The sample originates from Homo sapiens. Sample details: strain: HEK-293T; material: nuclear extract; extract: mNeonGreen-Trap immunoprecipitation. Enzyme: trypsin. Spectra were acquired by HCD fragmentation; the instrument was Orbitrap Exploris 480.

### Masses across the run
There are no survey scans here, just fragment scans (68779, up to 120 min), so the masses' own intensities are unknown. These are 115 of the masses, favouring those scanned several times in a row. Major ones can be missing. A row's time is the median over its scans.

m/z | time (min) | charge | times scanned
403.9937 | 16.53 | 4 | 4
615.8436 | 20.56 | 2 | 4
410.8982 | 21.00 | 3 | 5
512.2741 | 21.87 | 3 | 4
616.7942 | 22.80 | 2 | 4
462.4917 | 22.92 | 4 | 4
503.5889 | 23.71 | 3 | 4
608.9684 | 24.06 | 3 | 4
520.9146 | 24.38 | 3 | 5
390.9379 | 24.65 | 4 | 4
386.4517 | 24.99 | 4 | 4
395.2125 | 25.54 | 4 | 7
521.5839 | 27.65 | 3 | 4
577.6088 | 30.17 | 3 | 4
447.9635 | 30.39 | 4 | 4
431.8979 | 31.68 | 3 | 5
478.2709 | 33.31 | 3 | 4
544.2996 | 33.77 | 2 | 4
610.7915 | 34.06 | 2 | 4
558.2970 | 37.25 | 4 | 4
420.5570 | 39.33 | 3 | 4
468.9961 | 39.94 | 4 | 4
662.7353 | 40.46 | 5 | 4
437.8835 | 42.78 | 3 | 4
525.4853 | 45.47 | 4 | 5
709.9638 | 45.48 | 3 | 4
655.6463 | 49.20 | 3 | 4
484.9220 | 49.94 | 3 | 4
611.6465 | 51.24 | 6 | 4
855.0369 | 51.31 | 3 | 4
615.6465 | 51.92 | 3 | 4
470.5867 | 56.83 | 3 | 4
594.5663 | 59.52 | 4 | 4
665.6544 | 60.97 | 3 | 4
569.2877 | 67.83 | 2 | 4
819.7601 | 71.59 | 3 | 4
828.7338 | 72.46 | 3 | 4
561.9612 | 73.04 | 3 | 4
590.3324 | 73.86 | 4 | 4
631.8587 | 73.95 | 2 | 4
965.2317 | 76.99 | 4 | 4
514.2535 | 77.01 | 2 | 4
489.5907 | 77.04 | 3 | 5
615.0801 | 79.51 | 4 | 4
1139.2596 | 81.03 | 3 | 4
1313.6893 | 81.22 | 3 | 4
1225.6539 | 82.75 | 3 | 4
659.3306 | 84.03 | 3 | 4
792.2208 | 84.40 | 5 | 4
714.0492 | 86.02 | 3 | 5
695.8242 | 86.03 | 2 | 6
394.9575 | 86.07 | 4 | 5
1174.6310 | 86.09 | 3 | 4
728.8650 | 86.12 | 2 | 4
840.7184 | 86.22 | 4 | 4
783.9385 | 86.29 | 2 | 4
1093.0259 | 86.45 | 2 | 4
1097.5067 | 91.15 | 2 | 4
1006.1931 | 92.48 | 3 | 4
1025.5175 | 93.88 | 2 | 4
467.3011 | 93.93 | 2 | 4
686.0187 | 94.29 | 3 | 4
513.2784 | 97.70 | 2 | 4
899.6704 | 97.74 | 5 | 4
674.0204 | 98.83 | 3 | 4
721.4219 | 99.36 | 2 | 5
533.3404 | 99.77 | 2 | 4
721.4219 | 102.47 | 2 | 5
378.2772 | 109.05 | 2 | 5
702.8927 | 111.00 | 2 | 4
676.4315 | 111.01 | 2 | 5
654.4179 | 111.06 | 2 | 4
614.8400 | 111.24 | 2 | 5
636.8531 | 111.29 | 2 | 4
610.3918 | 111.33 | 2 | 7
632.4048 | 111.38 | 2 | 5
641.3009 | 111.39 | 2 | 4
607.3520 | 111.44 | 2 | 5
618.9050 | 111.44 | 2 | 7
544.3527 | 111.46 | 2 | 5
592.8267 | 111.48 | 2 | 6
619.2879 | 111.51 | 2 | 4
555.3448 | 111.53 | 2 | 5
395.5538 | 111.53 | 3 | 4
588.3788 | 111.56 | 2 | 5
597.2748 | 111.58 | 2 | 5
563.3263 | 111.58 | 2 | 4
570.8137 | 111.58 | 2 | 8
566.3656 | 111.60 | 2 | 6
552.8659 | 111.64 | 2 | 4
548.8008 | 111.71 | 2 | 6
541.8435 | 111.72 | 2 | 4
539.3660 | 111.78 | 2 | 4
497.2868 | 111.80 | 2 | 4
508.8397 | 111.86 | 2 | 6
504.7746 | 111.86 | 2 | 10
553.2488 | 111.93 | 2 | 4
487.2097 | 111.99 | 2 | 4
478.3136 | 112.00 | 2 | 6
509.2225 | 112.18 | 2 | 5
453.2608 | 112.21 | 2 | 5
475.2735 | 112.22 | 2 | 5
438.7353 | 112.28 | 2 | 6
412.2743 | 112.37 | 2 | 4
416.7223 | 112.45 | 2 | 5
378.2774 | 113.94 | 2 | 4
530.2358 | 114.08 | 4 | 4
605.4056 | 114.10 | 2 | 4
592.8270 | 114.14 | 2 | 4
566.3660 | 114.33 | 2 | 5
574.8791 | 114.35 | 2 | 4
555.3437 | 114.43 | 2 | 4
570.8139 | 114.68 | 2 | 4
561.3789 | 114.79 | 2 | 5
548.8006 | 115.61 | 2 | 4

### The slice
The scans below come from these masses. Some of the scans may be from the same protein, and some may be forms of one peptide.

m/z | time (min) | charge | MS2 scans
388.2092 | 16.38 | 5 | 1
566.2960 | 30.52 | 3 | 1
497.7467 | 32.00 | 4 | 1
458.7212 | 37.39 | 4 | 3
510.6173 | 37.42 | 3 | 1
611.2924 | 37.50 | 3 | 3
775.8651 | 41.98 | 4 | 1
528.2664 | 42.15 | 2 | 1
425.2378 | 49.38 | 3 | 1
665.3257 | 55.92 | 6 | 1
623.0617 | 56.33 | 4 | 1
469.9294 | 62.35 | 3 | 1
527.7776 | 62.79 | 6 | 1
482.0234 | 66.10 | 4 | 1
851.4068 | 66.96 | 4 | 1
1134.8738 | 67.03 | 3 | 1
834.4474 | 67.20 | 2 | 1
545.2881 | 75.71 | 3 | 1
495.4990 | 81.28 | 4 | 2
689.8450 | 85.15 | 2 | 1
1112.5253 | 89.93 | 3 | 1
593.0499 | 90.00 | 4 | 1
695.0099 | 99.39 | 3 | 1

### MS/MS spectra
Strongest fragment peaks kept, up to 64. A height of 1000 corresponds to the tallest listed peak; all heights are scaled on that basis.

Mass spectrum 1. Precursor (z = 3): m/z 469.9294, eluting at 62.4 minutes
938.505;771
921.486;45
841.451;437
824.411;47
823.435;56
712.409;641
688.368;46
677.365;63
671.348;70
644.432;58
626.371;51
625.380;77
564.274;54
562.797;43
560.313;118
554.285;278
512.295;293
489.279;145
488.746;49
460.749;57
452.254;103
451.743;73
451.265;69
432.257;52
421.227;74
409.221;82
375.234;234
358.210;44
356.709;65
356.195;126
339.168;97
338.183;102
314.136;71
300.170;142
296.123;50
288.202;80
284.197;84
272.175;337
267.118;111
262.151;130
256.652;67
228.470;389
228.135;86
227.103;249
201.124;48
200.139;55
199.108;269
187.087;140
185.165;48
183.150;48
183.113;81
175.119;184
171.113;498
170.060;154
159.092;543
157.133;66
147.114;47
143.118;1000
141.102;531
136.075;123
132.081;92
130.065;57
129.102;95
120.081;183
Possible sequences: none found

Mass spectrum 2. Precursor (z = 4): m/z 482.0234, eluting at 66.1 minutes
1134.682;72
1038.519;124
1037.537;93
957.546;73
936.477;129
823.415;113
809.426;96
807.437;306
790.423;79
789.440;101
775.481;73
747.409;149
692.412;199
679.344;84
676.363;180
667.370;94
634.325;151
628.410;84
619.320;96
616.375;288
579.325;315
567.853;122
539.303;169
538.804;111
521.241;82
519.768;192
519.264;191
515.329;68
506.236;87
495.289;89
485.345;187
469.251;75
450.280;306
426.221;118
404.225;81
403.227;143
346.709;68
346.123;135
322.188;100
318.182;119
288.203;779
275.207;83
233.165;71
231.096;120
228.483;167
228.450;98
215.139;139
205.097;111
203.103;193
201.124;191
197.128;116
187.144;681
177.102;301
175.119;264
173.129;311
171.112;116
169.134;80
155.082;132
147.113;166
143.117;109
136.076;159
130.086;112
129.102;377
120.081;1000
Possible sequences:
* QIGPVPGSLSSLLHLHNR (high, 90%)
From: Cyclic AMP-responsive element-binding protein 5 (CREB5, Q02930)
Fragment assignments:
- 175.119: y1
- 676.363: y5
- 539.303: y4
- 426.221: y3
- 205.097: y3-17^2+
- 538.804: y9^2+
- 789.440: y6
- 667.370: y12^2+
- 495.289: b5

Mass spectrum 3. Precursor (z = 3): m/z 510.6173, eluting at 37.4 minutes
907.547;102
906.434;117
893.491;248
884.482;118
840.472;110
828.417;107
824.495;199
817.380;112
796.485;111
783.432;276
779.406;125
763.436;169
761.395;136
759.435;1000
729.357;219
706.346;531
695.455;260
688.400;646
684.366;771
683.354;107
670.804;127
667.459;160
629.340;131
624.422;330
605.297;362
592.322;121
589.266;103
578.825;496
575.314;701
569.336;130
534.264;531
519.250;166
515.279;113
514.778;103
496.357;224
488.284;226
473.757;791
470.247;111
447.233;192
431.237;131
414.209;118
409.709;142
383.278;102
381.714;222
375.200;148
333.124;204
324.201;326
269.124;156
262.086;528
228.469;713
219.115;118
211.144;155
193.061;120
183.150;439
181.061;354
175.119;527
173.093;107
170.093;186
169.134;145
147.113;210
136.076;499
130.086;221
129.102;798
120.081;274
Possible sequences:
* LRLLQAETASNSAR (very high, 99%)
From: Nuclear mitotic apparatus protein 1 (NUMA1, Q14980)
Fragment assignments:
- 534.264: y5
- 706.346: y7
- 175.119: y1
- 605.297: y6
- 624.422: b5
- 695.455: b6
- 496.357: b4
- 824.495: b7
- 447.233: y4
- 667.459: a6
- 906.434: y9
- 817.380: y8-18
- 383.278: b3
- 907.547: b8-18
Probably mixed in: NM(+15.99)ALSIAER (2+), giving b2 262.086, b3 333.124, y3 375.200, y4 488.284, y5 575.314, y6 688.400, y7 759.435

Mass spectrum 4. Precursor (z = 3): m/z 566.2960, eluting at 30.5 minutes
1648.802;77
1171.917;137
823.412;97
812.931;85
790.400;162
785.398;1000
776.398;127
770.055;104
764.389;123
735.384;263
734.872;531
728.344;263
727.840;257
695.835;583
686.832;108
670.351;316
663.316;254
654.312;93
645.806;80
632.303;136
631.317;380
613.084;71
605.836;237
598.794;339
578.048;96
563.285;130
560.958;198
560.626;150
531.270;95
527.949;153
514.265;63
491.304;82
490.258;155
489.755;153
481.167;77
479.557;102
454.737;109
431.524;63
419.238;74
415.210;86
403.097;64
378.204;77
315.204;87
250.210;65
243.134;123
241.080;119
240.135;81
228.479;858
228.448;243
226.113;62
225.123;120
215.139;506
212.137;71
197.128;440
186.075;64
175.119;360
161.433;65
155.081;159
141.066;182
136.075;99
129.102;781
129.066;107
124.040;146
Possible sequences: unknown

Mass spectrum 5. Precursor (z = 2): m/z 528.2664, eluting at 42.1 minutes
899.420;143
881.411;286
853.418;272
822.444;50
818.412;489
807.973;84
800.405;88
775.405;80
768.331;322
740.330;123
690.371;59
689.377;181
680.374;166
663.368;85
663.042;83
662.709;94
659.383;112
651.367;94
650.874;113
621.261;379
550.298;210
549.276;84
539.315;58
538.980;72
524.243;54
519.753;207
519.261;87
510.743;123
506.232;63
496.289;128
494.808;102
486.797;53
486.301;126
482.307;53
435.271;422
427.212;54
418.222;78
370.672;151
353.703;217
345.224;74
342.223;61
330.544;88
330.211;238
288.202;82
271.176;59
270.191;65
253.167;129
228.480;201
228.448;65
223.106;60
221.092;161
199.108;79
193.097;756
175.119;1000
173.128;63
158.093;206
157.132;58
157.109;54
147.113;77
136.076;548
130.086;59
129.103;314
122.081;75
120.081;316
Possible sequences:
* GYERDFLR (very high, 99%)
From: Luc7-like protein 3 (LUC7L3, O95232)
Fragment assignments:
- 175.119: y1
- 193.097: a2
- 136.076: immonium Y
- 818.412: y6-17
- 435.271: y3
- 621.261: b5
- 768.331: b6
- 120.081: immonium F
- 881.411: b7
- 853.418: a7
- 353.703: y5^2+
- 550.298: y4
- 519.753: prec-17^2+
- 158.093: y1-17
- 689.377: y5-17
- 221.092: b2
- 519.261: prec-18^2+
- 288.202: y2
- 418.222: y6^2+
- 270.191: y2-18
- 506.232: b4
- 271.176: y2-17
- 157.109: y1-18

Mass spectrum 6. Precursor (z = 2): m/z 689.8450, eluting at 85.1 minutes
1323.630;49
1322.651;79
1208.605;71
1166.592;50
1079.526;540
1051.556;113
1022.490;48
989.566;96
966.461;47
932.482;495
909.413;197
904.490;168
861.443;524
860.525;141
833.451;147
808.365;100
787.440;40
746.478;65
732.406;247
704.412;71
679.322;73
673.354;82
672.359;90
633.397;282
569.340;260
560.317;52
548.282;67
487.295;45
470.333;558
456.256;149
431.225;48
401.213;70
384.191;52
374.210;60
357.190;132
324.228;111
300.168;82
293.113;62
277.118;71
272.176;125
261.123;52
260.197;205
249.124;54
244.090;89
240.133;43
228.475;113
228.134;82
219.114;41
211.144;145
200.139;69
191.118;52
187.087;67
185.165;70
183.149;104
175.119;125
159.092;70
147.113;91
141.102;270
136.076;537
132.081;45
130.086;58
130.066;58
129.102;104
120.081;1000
Possible sequences:
* LWGLTEMFPER (very high, 99%)
From: Mitochondrial import receptor subunit TOM22 homolog (TOMM22, Q9NS69)
Fragment assignments:
- 120.081: immonium F
- 1079.526: y9
- 909.413: y7
- 357.190: b3
- 272.176: a2
- 175.119: y1
- 808.365: y6
- 300.168: b2
- 679.322: y5
- 159.092: immonium W
- 401.213: y3
- 548.282: y4
- 384.191: y3-17
- 1022.490: y8
Probably mixed in: VRAEIYEAFENIYPILK (3+), giving y1 147.113, y2 260.197, b4 456.256, y4 470.333, b5 569.340, y5 633.397, b6 732.406, y6 746.478, y7 860.525, b7 861.443, b8 932.482, y8 989.566

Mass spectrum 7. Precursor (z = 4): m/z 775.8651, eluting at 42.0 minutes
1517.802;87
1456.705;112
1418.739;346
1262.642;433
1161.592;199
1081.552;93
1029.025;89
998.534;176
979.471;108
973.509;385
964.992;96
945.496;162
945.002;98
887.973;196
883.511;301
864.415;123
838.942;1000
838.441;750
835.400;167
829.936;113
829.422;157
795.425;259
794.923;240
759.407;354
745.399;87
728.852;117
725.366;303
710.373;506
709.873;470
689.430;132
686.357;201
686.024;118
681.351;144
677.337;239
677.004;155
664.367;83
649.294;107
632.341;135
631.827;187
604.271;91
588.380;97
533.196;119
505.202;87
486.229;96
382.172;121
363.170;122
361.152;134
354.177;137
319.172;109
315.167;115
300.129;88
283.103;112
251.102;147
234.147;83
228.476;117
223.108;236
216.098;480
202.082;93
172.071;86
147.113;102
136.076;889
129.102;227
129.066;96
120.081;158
Possible sequences:
* TNFFSPGEHSNPSNKPTVEDNHGPYISK (high, 90%)
From: Zinc finger protein 106 (ZNF106, Q9H2Y7)
Fragment assignments:
- 136.076: immonium Y
- 216.098: b2
- 129.102: y1-18
- 835.400: y23^3+
- 120.081: immonium F
- 864.415: y24^3+
- 363.170: b3
- 728.852: y13^2+
- 1456.705: y13
- 147.113: y1
- 664.367: y6
- 234.147: y2

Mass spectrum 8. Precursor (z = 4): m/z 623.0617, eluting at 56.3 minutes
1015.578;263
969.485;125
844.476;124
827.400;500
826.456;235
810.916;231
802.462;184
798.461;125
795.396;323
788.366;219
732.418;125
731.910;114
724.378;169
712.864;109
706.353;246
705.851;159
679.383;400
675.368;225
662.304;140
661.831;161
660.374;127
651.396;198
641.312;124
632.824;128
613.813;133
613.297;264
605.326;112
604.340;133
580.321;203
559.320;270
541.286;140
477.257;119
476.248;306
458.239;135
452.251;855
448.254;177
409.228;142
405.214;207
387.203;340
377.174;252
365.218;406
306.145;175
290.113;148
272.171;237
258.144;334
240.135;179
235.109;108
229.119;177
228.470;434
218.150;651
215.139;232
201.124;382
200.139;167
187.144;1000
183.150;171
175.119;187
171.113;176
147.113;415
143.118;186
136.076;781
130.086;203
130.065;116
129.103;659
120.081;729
Possible sequences:
* LEQFRVAHEDPMYDIIRDNK (low, 60%)
From: Retinitis pigmentosa 9 protein (RP9, Q8TA86), if the peptide is right
Fragment assignments:
- 136.076: immonium Y
- 120.081: immonium F
- 129.103: y1-18
- 147.113: y1
- 613.297: b10^2+
- 826.456: b7-18
- 215.139: a2
- 130.086: y1-17
- 661.831: b11^2+
- 632.824: y10^2+
- 844.476: b7

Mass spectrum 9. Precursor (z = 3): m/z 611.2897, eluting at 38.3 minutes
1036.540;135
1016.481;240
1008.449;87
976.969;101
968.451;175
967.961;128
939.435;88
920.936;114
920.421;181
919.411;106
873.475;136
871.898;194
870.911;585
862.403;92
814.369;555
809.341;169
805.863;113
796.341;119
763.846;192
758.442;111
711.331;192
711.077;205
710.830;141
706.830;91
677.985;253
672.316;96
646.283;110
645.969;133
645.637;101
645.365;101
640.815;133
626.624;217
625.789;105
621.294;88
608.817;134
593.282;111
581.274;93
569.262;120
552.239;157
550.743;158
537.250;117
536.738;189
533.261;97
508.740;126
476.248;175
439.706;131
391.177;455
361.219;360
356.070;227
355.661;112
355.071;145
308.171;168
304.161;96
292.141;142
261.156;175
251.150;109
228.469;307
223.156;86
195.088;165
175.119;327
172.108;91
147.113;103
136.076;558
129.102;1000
Possible sequences:
* VAHEDPM(+15.99)YDIIRDNK (high, 90%)
From: Retinitis pigmentosa 9 protein (RP9, Q8TA86)
Fragment assignments:
- 129.102: y1-18
- 136.076: immonium Y
- 261.156: y2
- 308.171: b3
- 552.239: b5
- 873.475: y7
- 1036.540: y8
- 608.817: y10-64^2+
- 640.815: y10^2+
- 758.442: y6
- 147.113: y1
- 645.365: y5

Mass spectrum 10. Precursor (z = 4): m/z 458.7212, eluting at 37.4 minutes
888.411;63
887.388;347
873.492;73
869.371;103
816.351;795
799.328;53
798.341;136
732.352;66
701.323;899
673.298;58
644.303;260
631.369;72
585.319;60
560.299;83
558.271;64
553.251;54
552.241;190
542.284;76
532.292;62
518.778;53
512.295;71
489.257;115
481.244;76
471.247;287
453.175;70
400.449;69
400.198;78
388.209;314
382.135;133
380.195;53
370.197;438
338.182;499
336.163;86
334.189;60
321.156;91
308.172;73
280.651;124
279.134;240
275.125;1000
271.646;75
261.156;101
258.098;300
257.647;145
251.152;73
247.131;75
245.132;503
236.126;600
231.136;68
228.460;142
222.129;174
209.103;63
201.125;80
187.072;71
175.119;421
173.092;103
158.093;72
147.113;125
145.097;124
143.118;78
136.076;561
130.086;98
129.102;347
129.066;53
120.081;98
The same neutral mass as scan 9, in a different charge state. Shared peaks include that scan's b3, b5, y1, y2 and y7.
Possible sequences:
* VAHEDPM(+15.99)YDIIRDNK (high, 90%)
From: Retinitis pigmentosa 9 protein (RP9, Q8TA86)
Fragment assignments:
- 136.076: immonium Y
- 129.102: y1-18
- 552.241: b5
- 147.113: y1
- 261.156: y2
- 130.086: y1-17
- 143.118: a2
- 873.492: y7
- 308.172: b3
- 532.292: y4
- 518.778: y8^2+

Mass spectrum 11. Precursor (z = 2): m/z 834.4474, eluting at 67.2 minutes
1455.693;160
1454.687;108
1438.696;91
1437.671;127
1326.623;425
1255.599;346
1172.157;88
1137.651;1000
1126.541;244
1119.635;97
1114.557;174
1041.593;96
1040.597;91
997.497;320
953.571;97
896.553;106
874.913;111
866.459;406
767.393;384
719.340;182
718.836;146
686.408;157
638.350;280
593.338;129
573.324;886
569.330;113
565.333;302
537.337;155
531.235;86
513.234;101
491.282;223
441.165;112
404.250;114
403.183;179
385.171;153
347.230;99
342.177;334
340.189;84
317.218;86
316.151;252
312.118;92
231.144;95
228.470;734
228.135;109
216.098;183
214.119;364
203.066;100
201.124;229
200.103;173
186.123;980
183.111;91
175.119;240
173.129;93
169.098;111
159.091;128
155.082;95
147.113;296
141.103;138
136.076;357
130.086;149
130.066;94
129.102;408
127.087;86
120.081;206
Possible sequences:
* SDISQPSGPLLPELSK (very high, 99%)
From: Zinc finger protein 106 (ZNF106, Q9H2Y7)
Fragment assignments:
- 1137.651: y11
- 573.324: y5
- 129.102: y1-18
- 565.333: internal PSGPLL
- 147.113: y1
- 316.151: b3
- 403.183: b4
- 686.408: y6
- 385.171: b4-18
- 130.086: y1-17
- 569.330: y11^2+
- 896.553: y8
- 513.234: b5-18
- 203.066: b2
- 347.230: y3
- 953.571: y9
- 1119.635: y11-18
- 1041.593: y10 iso1
- 1040.597: y10
- 531.235: b5
- 340.189: internal LPE
Probably mixed in: NVQAEEMVEFSSGLK (2+), giving b2 214.119, y3 317.218, b3 342.177, y4 404.250, y5 491.282, y6 638.350, y7 767.393, y8 866.459, y9 997.497, y10 1126.541, y12 1326.623, y13 1454.687

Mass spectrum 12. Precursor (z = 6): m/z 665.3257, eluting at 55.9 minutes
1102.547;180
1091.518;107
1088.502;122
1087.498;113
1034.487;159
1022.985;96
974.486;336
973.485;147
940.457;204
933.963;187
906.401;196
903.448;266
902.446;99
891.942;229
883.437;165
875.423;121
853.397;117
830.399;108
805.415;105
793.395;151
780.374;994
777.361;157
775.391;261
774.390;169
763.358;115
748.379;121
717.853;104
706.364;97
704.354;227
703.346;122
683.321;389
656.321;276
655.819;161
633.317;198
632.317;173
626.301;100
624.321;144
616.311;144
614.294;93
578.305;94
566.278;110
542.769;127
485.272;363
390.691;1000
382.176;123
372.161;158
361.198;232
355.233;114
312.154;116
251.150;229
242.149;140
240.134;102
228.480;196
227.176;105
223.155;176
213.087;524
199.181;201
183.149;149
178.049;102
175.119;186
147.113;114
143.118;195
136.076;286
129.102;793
Possible sequences:
* HLESFYEKPPPGLIKEDETKPEDCIPDVPGNEHAR (high, 90%)
From: Retinitis pigmentosa 9 protein (RP9, Q8TA86)
Fragment assignments:
- 390.691: y7^2+
- 780.374: y7
- 683.321: y6
- 136.076: immonium Y
- 251.150: b2
- 906.401: b7
- 175.119: y1
- 223.155: a2
- 1034.487: b8
- 777.361: b6
- 382.176: y7-17^2+
- 748.379: b13^2+
- 312.154: internal PDV
- 566.278: b9^2+
- 1091.518: y10
- 626.301: y5
- 614.294: b5

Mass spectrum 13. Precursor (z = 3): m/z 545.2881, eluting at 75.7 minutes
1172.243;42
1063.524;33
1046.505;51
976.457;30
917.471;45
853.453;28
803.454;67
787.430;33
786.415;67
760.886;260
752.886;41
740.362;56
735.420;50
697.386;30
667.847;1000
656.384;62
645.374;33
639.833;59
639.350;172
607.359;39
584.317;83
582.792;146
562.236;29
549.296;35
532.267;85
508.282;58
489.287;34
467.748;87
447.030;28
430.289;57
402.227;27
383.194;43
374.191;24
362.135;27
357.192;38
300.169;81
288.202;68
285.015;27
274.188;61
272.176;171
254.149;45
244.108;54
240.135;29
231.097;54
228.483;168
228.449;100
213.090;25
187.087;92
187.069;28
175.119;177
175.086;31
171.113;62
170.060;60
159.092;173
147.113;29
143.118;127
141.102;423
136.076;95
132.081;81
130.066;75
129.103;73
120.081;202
Relative to scan 6, the neutral mass is about 255.17 Da heavier. Shared peaks include that scan's b2, b3 and y1. Moved by the same mass: scan 6's y3 to 656.384 (y5 here), y4 to 803.454 (y6 here), y6 to 1063.524 (y8 here).
Possible sequences:
* LWGLTEMFPERVR (very high, 99%)
From: Mitochondrial import receptor subunit TOM22 homolog (TOMM22, Q9NS69)
Fragment assignments:
- 667.847: y11^2+
- 760.886: y12^2+
- 120.081: immonium F
- 175.119: y1
- 159.092: immonium W
- 272.176: a2
- 582.792: y9^2+
- 143.118: internal GL-28
- 467.748: y7^2+
- 532.267: y8^2+
- 300.169: b2
- 786.415: y6-17
- 803.454: y6
- 171.113: internal GL
- 656.384: y5
- 274.188: y2
- 430.289: y3
- 244.108: internal WG
- 231.097: internal TE
- 1046.505: y8-17
- 917.471: y7-17
- 357.192: b3
- 1063.524: y8
- 362.135: internal TEM
- 402.227: y6^2+

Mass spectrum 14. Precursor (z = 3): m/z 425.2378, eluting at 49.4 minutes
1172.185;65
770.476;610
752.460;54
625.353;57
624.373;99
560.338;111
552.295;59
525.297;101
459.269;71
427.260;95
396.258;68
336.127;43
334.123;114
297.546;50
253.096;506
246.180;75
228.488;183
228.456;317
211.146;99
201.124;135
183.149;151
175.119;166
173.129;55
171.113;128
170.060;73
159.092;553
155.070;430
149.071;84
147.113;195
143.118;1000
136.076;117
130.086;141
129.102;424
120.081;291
Possible sequences:
* GLWM(+15.99)PLGKEVK (very high, 99%)
From: Retinitis pigmentosa 9 protein (RP9, Q8TA86)
Fragment assignments:
- 143.118: a2
- 770.476: y7
- 159.092: immonium W
- 129.102: y1-18
- 147.113: y1
- 183.149: internal PL-28
- 130.086: y1-17
- 171.113: b2
- 334.123: internal WM(+15.99)
- 560.338: y5
- 624.373: internal PLGKEV
- 211.146: internal PL
- 427.260: y8-64^2+
- 246.180: y2
- 459.269: y8^2+
- 396.258: internal PLGK
- 552.295: y9^2+
- 752.460: y7-18

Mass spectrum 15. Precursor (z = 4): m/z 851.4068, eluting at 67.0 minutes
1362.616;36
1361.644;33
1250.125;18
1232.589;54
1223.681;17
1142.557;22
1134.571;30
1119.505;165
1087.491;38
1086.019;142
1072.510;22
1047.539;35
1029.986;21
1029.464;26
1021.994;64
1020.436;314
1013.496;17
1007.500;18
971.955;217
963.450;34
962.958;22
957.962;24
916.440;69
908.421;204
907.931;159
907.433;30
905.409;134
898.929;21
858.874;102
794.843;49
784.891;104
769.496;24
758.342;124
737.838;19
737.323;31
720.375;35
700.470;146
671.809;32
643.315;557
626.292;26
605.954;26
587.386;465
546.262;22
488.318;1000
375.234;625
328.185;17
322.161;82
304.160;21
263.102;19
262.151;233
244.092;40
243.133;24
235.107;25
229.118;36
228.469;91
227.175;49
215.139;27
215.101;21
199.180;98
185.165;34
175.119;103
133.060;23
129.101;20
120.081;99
Possible sequences:
* LLPERKEVEETDEMDQVELVDFDPNQER (very high, 99%)
From: DnaJ homolog subfamily A member 1 (DNAJA1, P31689)
Fragment assignments:
- 643.315: y5
- 1020.436: y8
- 971.955: b16^2+
- 1119.505: y9
- 907.931: b15^2+
- 1086.019: b18^2+
- 905.409: y7
- 758.342: y6
- 784.891: b13^2+
- 175.119: y1
- 120.081: immonium F
- 199.180: a2
- 322.161: y5^2+
- 1232.589: y10
- 227.175: b2
- 244.092: internal DQ
- 229.118: internal EV
- 720.375: b12^2+
- 963.450: b16-17^2+
- 1361.644: y11
- 215.139: internal EL-28
- 626.292: y5-17
- 235.107: internal DF-28
- 243.133: internal EL
- 1142.557: b19^2+
- 962.958: b16-18^2+
- 546.262: y4
- 215.101: internal VD
- 304.160: y2
- 898.929: b15-18^2+
- 263.102: internal DF
- 328.185: internal LVD

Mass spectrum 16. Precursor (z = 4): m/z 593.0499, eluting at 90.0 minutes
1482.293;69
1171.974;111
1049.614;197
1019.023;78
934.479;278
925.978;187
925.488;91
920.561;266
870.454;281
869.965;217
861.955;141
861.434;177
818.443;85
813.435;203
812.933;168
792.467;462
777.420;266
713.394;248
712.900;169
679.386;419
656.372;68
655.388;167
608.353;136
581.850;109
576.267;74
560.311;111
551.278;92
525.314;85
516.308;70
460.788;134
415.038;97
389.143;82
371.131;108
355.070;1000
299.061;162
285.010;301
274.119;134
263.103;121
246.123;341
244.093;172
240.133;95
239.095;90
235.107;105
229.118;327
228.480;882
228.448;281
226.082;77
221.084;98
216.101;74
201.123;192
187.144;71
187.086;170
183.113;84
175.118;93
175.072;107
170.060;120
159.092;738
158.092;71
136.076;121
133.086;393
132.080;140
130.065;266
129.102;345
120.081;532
Possible sequences:
* IDSWENAEDFLEKLAFRTGK (very high, 99%)
From: Nucleolar GTP-binding protein 2 (GNL2, Q13823)
Fragment assignments:
- 159.092: immonium W
- 120.081: immonium F
- 792.467: y7
- 679.386: y6
- 129.102: y1-18
- 246.123: internal SW-28
- 229.118: b2
- 934.479: y16^2+
- 777.420: y13^2+
- 920.561: y8
- 869.965: y15^2+
- 813.435: y14^2+ iso1
- 1049.614: y9
- 201.123: a2
- 925.978: y16-17^2+
- 861.434: y15-17^2+
- 244.093: internal EN
- 712.900: y12^2+
- 812.933: y14^2+
- 655.388: y11^2+
- 608.353: y5
- 274.119: internal SW
- 460.788: y8^2+
- 263.103: internal DF
- 581.850: y10^2+
- 235.107: internal DF-28
- 925.488: y16-18^2+
- 525.314: y9^2+
- 389.143: internal DSW
- 1019.023: y17-17^2+
- 226.082: internal EN-18
- 516.308: y9-18^2+

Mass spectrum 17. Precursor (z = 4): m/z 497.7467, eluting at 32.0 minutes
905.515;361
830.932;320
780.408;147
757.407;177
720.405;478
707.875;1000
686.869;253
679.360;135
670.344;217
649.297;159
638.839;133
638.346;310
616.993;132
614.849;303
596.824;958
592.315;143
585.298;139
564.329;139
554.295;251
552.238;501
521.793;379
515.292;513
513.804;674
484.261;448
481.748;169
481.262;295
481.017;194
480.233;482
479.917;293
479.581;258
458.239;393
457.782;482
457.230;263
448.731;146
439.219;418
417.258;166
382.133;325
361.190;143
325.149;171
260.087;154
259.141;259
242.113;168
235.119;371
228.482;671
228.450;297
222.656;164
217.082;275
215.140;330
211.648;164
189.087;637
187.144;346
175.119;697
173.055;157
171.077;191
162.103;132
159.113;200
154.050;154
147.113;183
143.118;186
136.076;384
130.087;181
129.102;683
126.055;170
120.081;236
Compared with scan 10, the neutral mass is about 156.10 Da heavier. Shared peaks include scan 10's b5. Shifted by that mass, divided by the ion's charge: that scan's y2 to 417.258 (y3 here), y8^2+ to 596.824 (y9^2+ here).
Possible sequences:
* VAHEDPM(+15.99)YDIIRDNKR (high, 90%)
From: Retinitis pigmentosa 9 protein (RP9, Q8TA86)
Fragment assignments:
- 596.824: y9^2+
- 175.119: y1
- 515.292: y8^2+
- 552.238: b5
- 457.782: y7^2+
- 136.076: immonium Y
- 382.133: internal HED
- 638.346: y10-64^2+
- 479.917: y11^3+ iso1
- 479.581: y11^3+
- 670.344: y10^2+
- 143.118: a2
- 325.149: b6^2+
- 481.748: prec-64^4+
- 417.258: y3
- 649.297: b6

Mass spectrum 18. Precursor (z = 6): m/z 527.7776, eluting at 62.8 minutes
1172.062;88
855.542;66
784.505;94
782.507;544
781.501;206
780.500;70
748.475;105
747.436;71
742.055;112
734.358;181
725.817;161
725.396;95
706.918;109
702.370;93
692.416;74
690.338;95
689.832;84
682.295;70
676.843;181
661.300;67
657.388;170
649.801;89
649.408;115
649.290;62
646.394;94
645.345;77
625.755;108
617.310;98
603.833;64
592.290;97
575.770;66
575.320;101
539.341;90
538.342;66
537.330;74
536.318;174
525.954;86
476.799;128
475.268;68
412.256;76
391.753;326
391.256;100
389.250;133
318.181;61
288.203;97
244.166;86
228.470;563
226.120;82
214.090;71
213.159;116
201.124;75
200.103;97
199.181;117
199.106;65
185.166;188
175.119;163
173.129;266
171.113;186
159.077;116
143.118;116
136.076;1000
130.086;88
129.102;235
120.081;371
Possible sequences:
* VLAQYYTVTDEHHRSEEELLVIFNKK (high, 90%)
From: Cell growth-regulating nucleolar protein (LYAR, Q9NX58)
Fragment assignments:
- 136.076: immonium Y
- 120.081: immonium F
- 129.102: y1-18
- 185.166: a2
- 536.318: y4
- 389.250: y3
- 213.159: b2
- 649.408: y5
- 742.055: y18^3+
- 748.475: y6
- 575.320: b5
- 130.086: y1-17
- 412.256: b4

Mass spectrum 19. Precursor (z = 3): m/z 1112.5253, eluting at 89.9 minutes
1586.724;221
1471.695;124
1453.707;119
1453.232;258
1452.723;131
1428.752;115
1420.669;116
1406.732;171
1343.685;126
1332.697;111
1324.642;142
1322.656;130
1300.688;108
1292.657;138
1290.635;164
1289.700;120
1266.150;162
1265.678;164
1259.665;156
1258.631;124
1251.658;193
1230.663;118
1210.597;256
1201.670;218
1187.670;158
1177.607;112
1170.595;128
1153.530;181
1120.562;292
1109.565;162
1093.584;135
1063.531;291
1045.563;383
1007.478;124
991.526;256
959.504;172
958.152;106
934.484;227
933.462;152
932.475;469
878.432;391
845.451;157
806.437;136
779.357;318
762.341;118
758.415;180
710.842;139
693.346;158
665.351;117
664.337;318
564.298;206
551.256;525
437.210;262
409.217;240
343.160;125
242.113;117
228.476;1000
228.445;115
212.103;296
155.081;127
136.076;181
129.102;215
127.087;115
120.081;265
Possible sequences:
* GPSEGFTSDKFPSEGLLDFNFEQLESQTTK (high, 90%)
From: Zinc finger protein 106 (ZNF106, Q9H2Y7)
Fragment assignments:
- 1063.531: y9
- 120.081: immonium F
- 1210.597: y10
- 934.484: y8
- 1586.724: y13
- 129.102: y1-18
- 564.298: y5
- 1153.530: b11
- 693.346: y6
- 1324.642: y11
- 806.437: y7
- 155.081: b2
- 1471.695: y12
- 1453.707: y12-18
- 762.341: b15^2+
- 242.113: b3
- 127.087: a2

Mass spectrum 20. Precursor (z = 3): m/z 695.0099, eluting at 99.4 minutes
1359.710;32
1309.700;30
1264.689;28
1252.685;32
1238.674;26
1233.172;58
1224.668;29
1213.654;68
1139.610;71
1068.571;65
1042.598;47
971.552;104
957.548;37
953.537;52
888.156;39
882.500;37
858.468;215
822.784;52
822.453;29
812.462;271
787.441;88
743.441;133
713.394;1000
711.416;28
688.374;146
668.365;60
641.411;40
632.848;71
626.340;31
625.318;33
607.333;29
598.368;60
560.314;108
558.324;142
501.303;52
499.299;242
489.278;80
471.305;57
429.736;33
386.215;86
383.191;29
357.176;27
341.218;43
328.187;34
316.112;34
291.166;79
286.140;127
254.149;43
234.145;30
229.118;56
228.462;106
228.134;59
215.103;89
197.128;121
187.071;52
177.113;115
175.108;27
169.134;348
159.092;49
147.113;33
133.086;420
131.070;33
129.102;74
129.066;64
Possible sequences:
* IDSWENAEDFLEKLAFR (low, 60%)
From: Nucleolar GTP-binding protein 2 (GNL2, Q13823), if the peptide is right
Fragment assignments:
- 489.278: y4-17
- 229.118: b2
- 159.092: immonium W

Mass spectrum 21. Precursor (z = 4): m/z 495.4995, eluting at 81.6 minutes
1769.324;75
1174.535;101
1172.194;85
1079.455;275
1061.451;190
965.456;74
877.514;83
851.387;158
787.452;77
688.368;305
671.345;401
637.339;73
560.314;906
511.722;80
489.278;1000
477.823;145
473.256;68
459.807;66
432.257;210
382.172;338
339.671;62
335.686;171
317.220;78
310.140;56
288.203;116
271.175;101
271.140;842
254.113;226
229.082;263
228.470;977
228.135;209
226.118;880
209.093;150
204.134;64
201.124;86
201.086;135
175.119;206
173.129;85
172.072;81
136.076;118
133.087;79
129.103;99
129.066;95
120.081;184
Possible sequences: no reliable match

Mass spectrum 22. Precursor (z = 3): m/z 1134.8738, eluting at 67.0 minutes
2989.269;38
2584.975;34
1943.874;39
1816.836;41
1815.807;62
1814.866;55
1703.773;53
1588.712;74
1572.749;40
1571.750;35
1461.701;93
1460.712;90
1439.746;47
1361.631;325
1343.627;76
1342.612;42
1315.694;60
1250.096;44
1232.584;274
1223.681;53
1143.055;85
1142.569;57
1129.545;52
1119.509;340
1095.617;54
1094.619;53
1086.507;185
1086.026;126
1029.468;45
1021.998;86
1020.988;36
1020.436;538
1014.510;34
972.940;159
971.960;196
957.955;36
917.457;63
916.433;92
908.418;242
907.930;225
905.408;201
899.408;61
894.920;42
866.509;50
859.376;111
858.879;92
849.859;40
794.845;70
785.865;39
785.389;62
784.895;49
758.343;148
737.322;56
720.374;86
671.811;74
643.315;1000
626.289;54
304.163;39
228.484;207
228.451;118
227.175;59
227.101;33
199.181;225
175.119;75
Same neutral mass as scan 15, at another charge and at about the same time. Recurring here: scan 15's y2, y5, y6, y7, y8, y9, y10 and y11.
Possible sequences:
* LLPERKEVEETDEMDQVELVDFDPNQER (very high, 99%)
From: DnaJ homolog subfamily A member 1 (DNAJA1, P31689)
Fragment assignments:
- 643.315: y5
- 1020.436: y8
- 1119.509: y9
- 1361.631: y11
- 1232.584: y10
- 907.930: b15^2+
- 199.181: a2
- 905.408: y7
- 971.960: b16^2+
- 758.343: y6
- 1086.026: b18^2+
- 1460.712: y12
- 720.374: b12^2+
- 1343.627: y11-18
- 175.119: y1
- 1588.712: y26^2+
- 899.408: b15-17^2+
- 227.175: b2
- 1142.569: b19^2+
- 1814.866: b15
- 626.289: y5-17
- 1095.617: b9 iso1
- 1703.773: y14
- 1094.619: b9
- 1223.681: b10
- 866.509: b7
- 784.895: b13^2+
- 1439.746: b12
- 1816.836: y15-18
- 1572.749: y13-17 iso1
- 304.163: y2
- 785.865: y13-18^2+
- 1571.750: y13-17
- 227.101: internal PE

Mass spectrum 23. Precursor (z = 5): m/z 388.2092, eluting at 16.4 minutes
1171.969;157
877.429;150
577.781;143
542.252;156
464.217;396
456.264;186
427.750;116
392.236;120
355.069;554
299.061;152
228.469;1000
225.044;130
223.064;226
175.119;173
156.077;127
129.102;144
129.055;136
Possible sequences:
* (+42.01)-SSRPGREDVGAAGARRPR (high, 90%)
From: Retinitis pigmentosa 9 protein (RP9, Q8TA86)
Fragment assignments:
- 464.217: b8^2+
- 456.264: y9^2+
- 175.119: y1
- 542.252: b10^2+
- 577.781: b11^2+
- 392.236: y7^2+
- 427.750: y8^2+

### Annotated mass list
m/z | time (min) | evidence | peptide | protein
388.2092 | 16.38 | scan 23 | (+42.01)-SSRPGREDVGAAGARRPR | RP9
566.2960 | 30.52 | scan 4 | unlabelled | -
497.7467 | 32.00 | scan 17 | VAHEDPM(+15.99)YDIIRDNKR | RP9
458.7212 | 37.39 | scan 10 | VAHEDPM(+15.99)YDIIRDNK | RP9
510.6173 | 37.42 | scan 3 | LRLLQAETASNSAR | NUMA1
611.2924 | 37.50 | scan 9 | VAHEDPM(+15.99)YDIIRDNK | RP9
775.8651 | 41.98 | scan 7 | TNFFSPGEHSNPSNKPTVEDNHGPYISK | ZNF106
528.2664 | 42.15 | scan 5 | GYERDFLR | LUC7L3
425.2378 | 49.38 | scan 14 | GLWM(+15.99)PLGKEVK | RP9
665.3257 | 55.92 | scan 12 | HLESFYEKPPPGLIKEDETKPEDCIPDVPGNEHAR | RP9
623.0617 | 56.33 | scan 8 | LEQFRVAHEDPMYDIIRDNK (uncertain) | RP9, if the peptide is right
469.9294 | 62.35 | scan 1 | unlabelled | -
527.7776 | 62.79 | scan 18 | VLAQYYTVTDEHHRSEEELLVIFNKK | LYAR
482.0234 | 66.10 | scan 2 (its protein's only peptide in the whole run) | QIGPVPGSLSSLLHLHNR | CREB5 (rests on one peptide)
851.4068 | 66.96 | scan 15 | LLPERKEVEETDEMDQVELVDFDPNQER | DNAJA1
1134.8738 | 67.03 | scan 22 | LLPERKEVEETDEMDQVELVDFDPNQER | DNAJA1
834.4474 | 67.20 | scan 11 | SDISQPSGPLLPELSK | ZNF106
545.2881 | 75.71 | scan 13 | LWGLTEMFPERVR | TOMM22
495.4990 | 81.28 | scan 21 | unlabelled | -
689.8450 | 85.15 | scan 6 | LWGLTEMFPER | TOMM22
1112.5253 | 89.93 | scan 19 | GPSEGFTSDKFPSEGLLDFNFEQLESQTTK | ZNF106
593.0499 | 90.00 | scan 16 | IDSWENAEDFLEKLAFRTGK | GNL2
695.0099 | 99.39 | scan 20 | IDSWENAEDFLEKLAFR (uncertain) | GNL2, if the peptide is right

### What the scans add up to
- Scans 6 and 13: 2 peptides of Mitochondrial import receptor subunit TOM22 homolog (TOMM22, Q9NS69). These scans cover residues 48-60 of its 142 residues.
- Scans 7, 11 and 19: 3 peptides of Zinc finger protein 106 (ZNF106, Q9H2Y7). These scans cover residues 296-325, 478-505 and 706-721 of its 1883 residues.
- Scans 9, 10, 12, 14, 17 and 23: 5 peptides of Retinitis pigmentosa 9 protein (RP9, Q8TA86). These scans cover residues 2-19, 47-81, 91-101 and 135-150 of its 221 residues. Scan 8 may belong here too.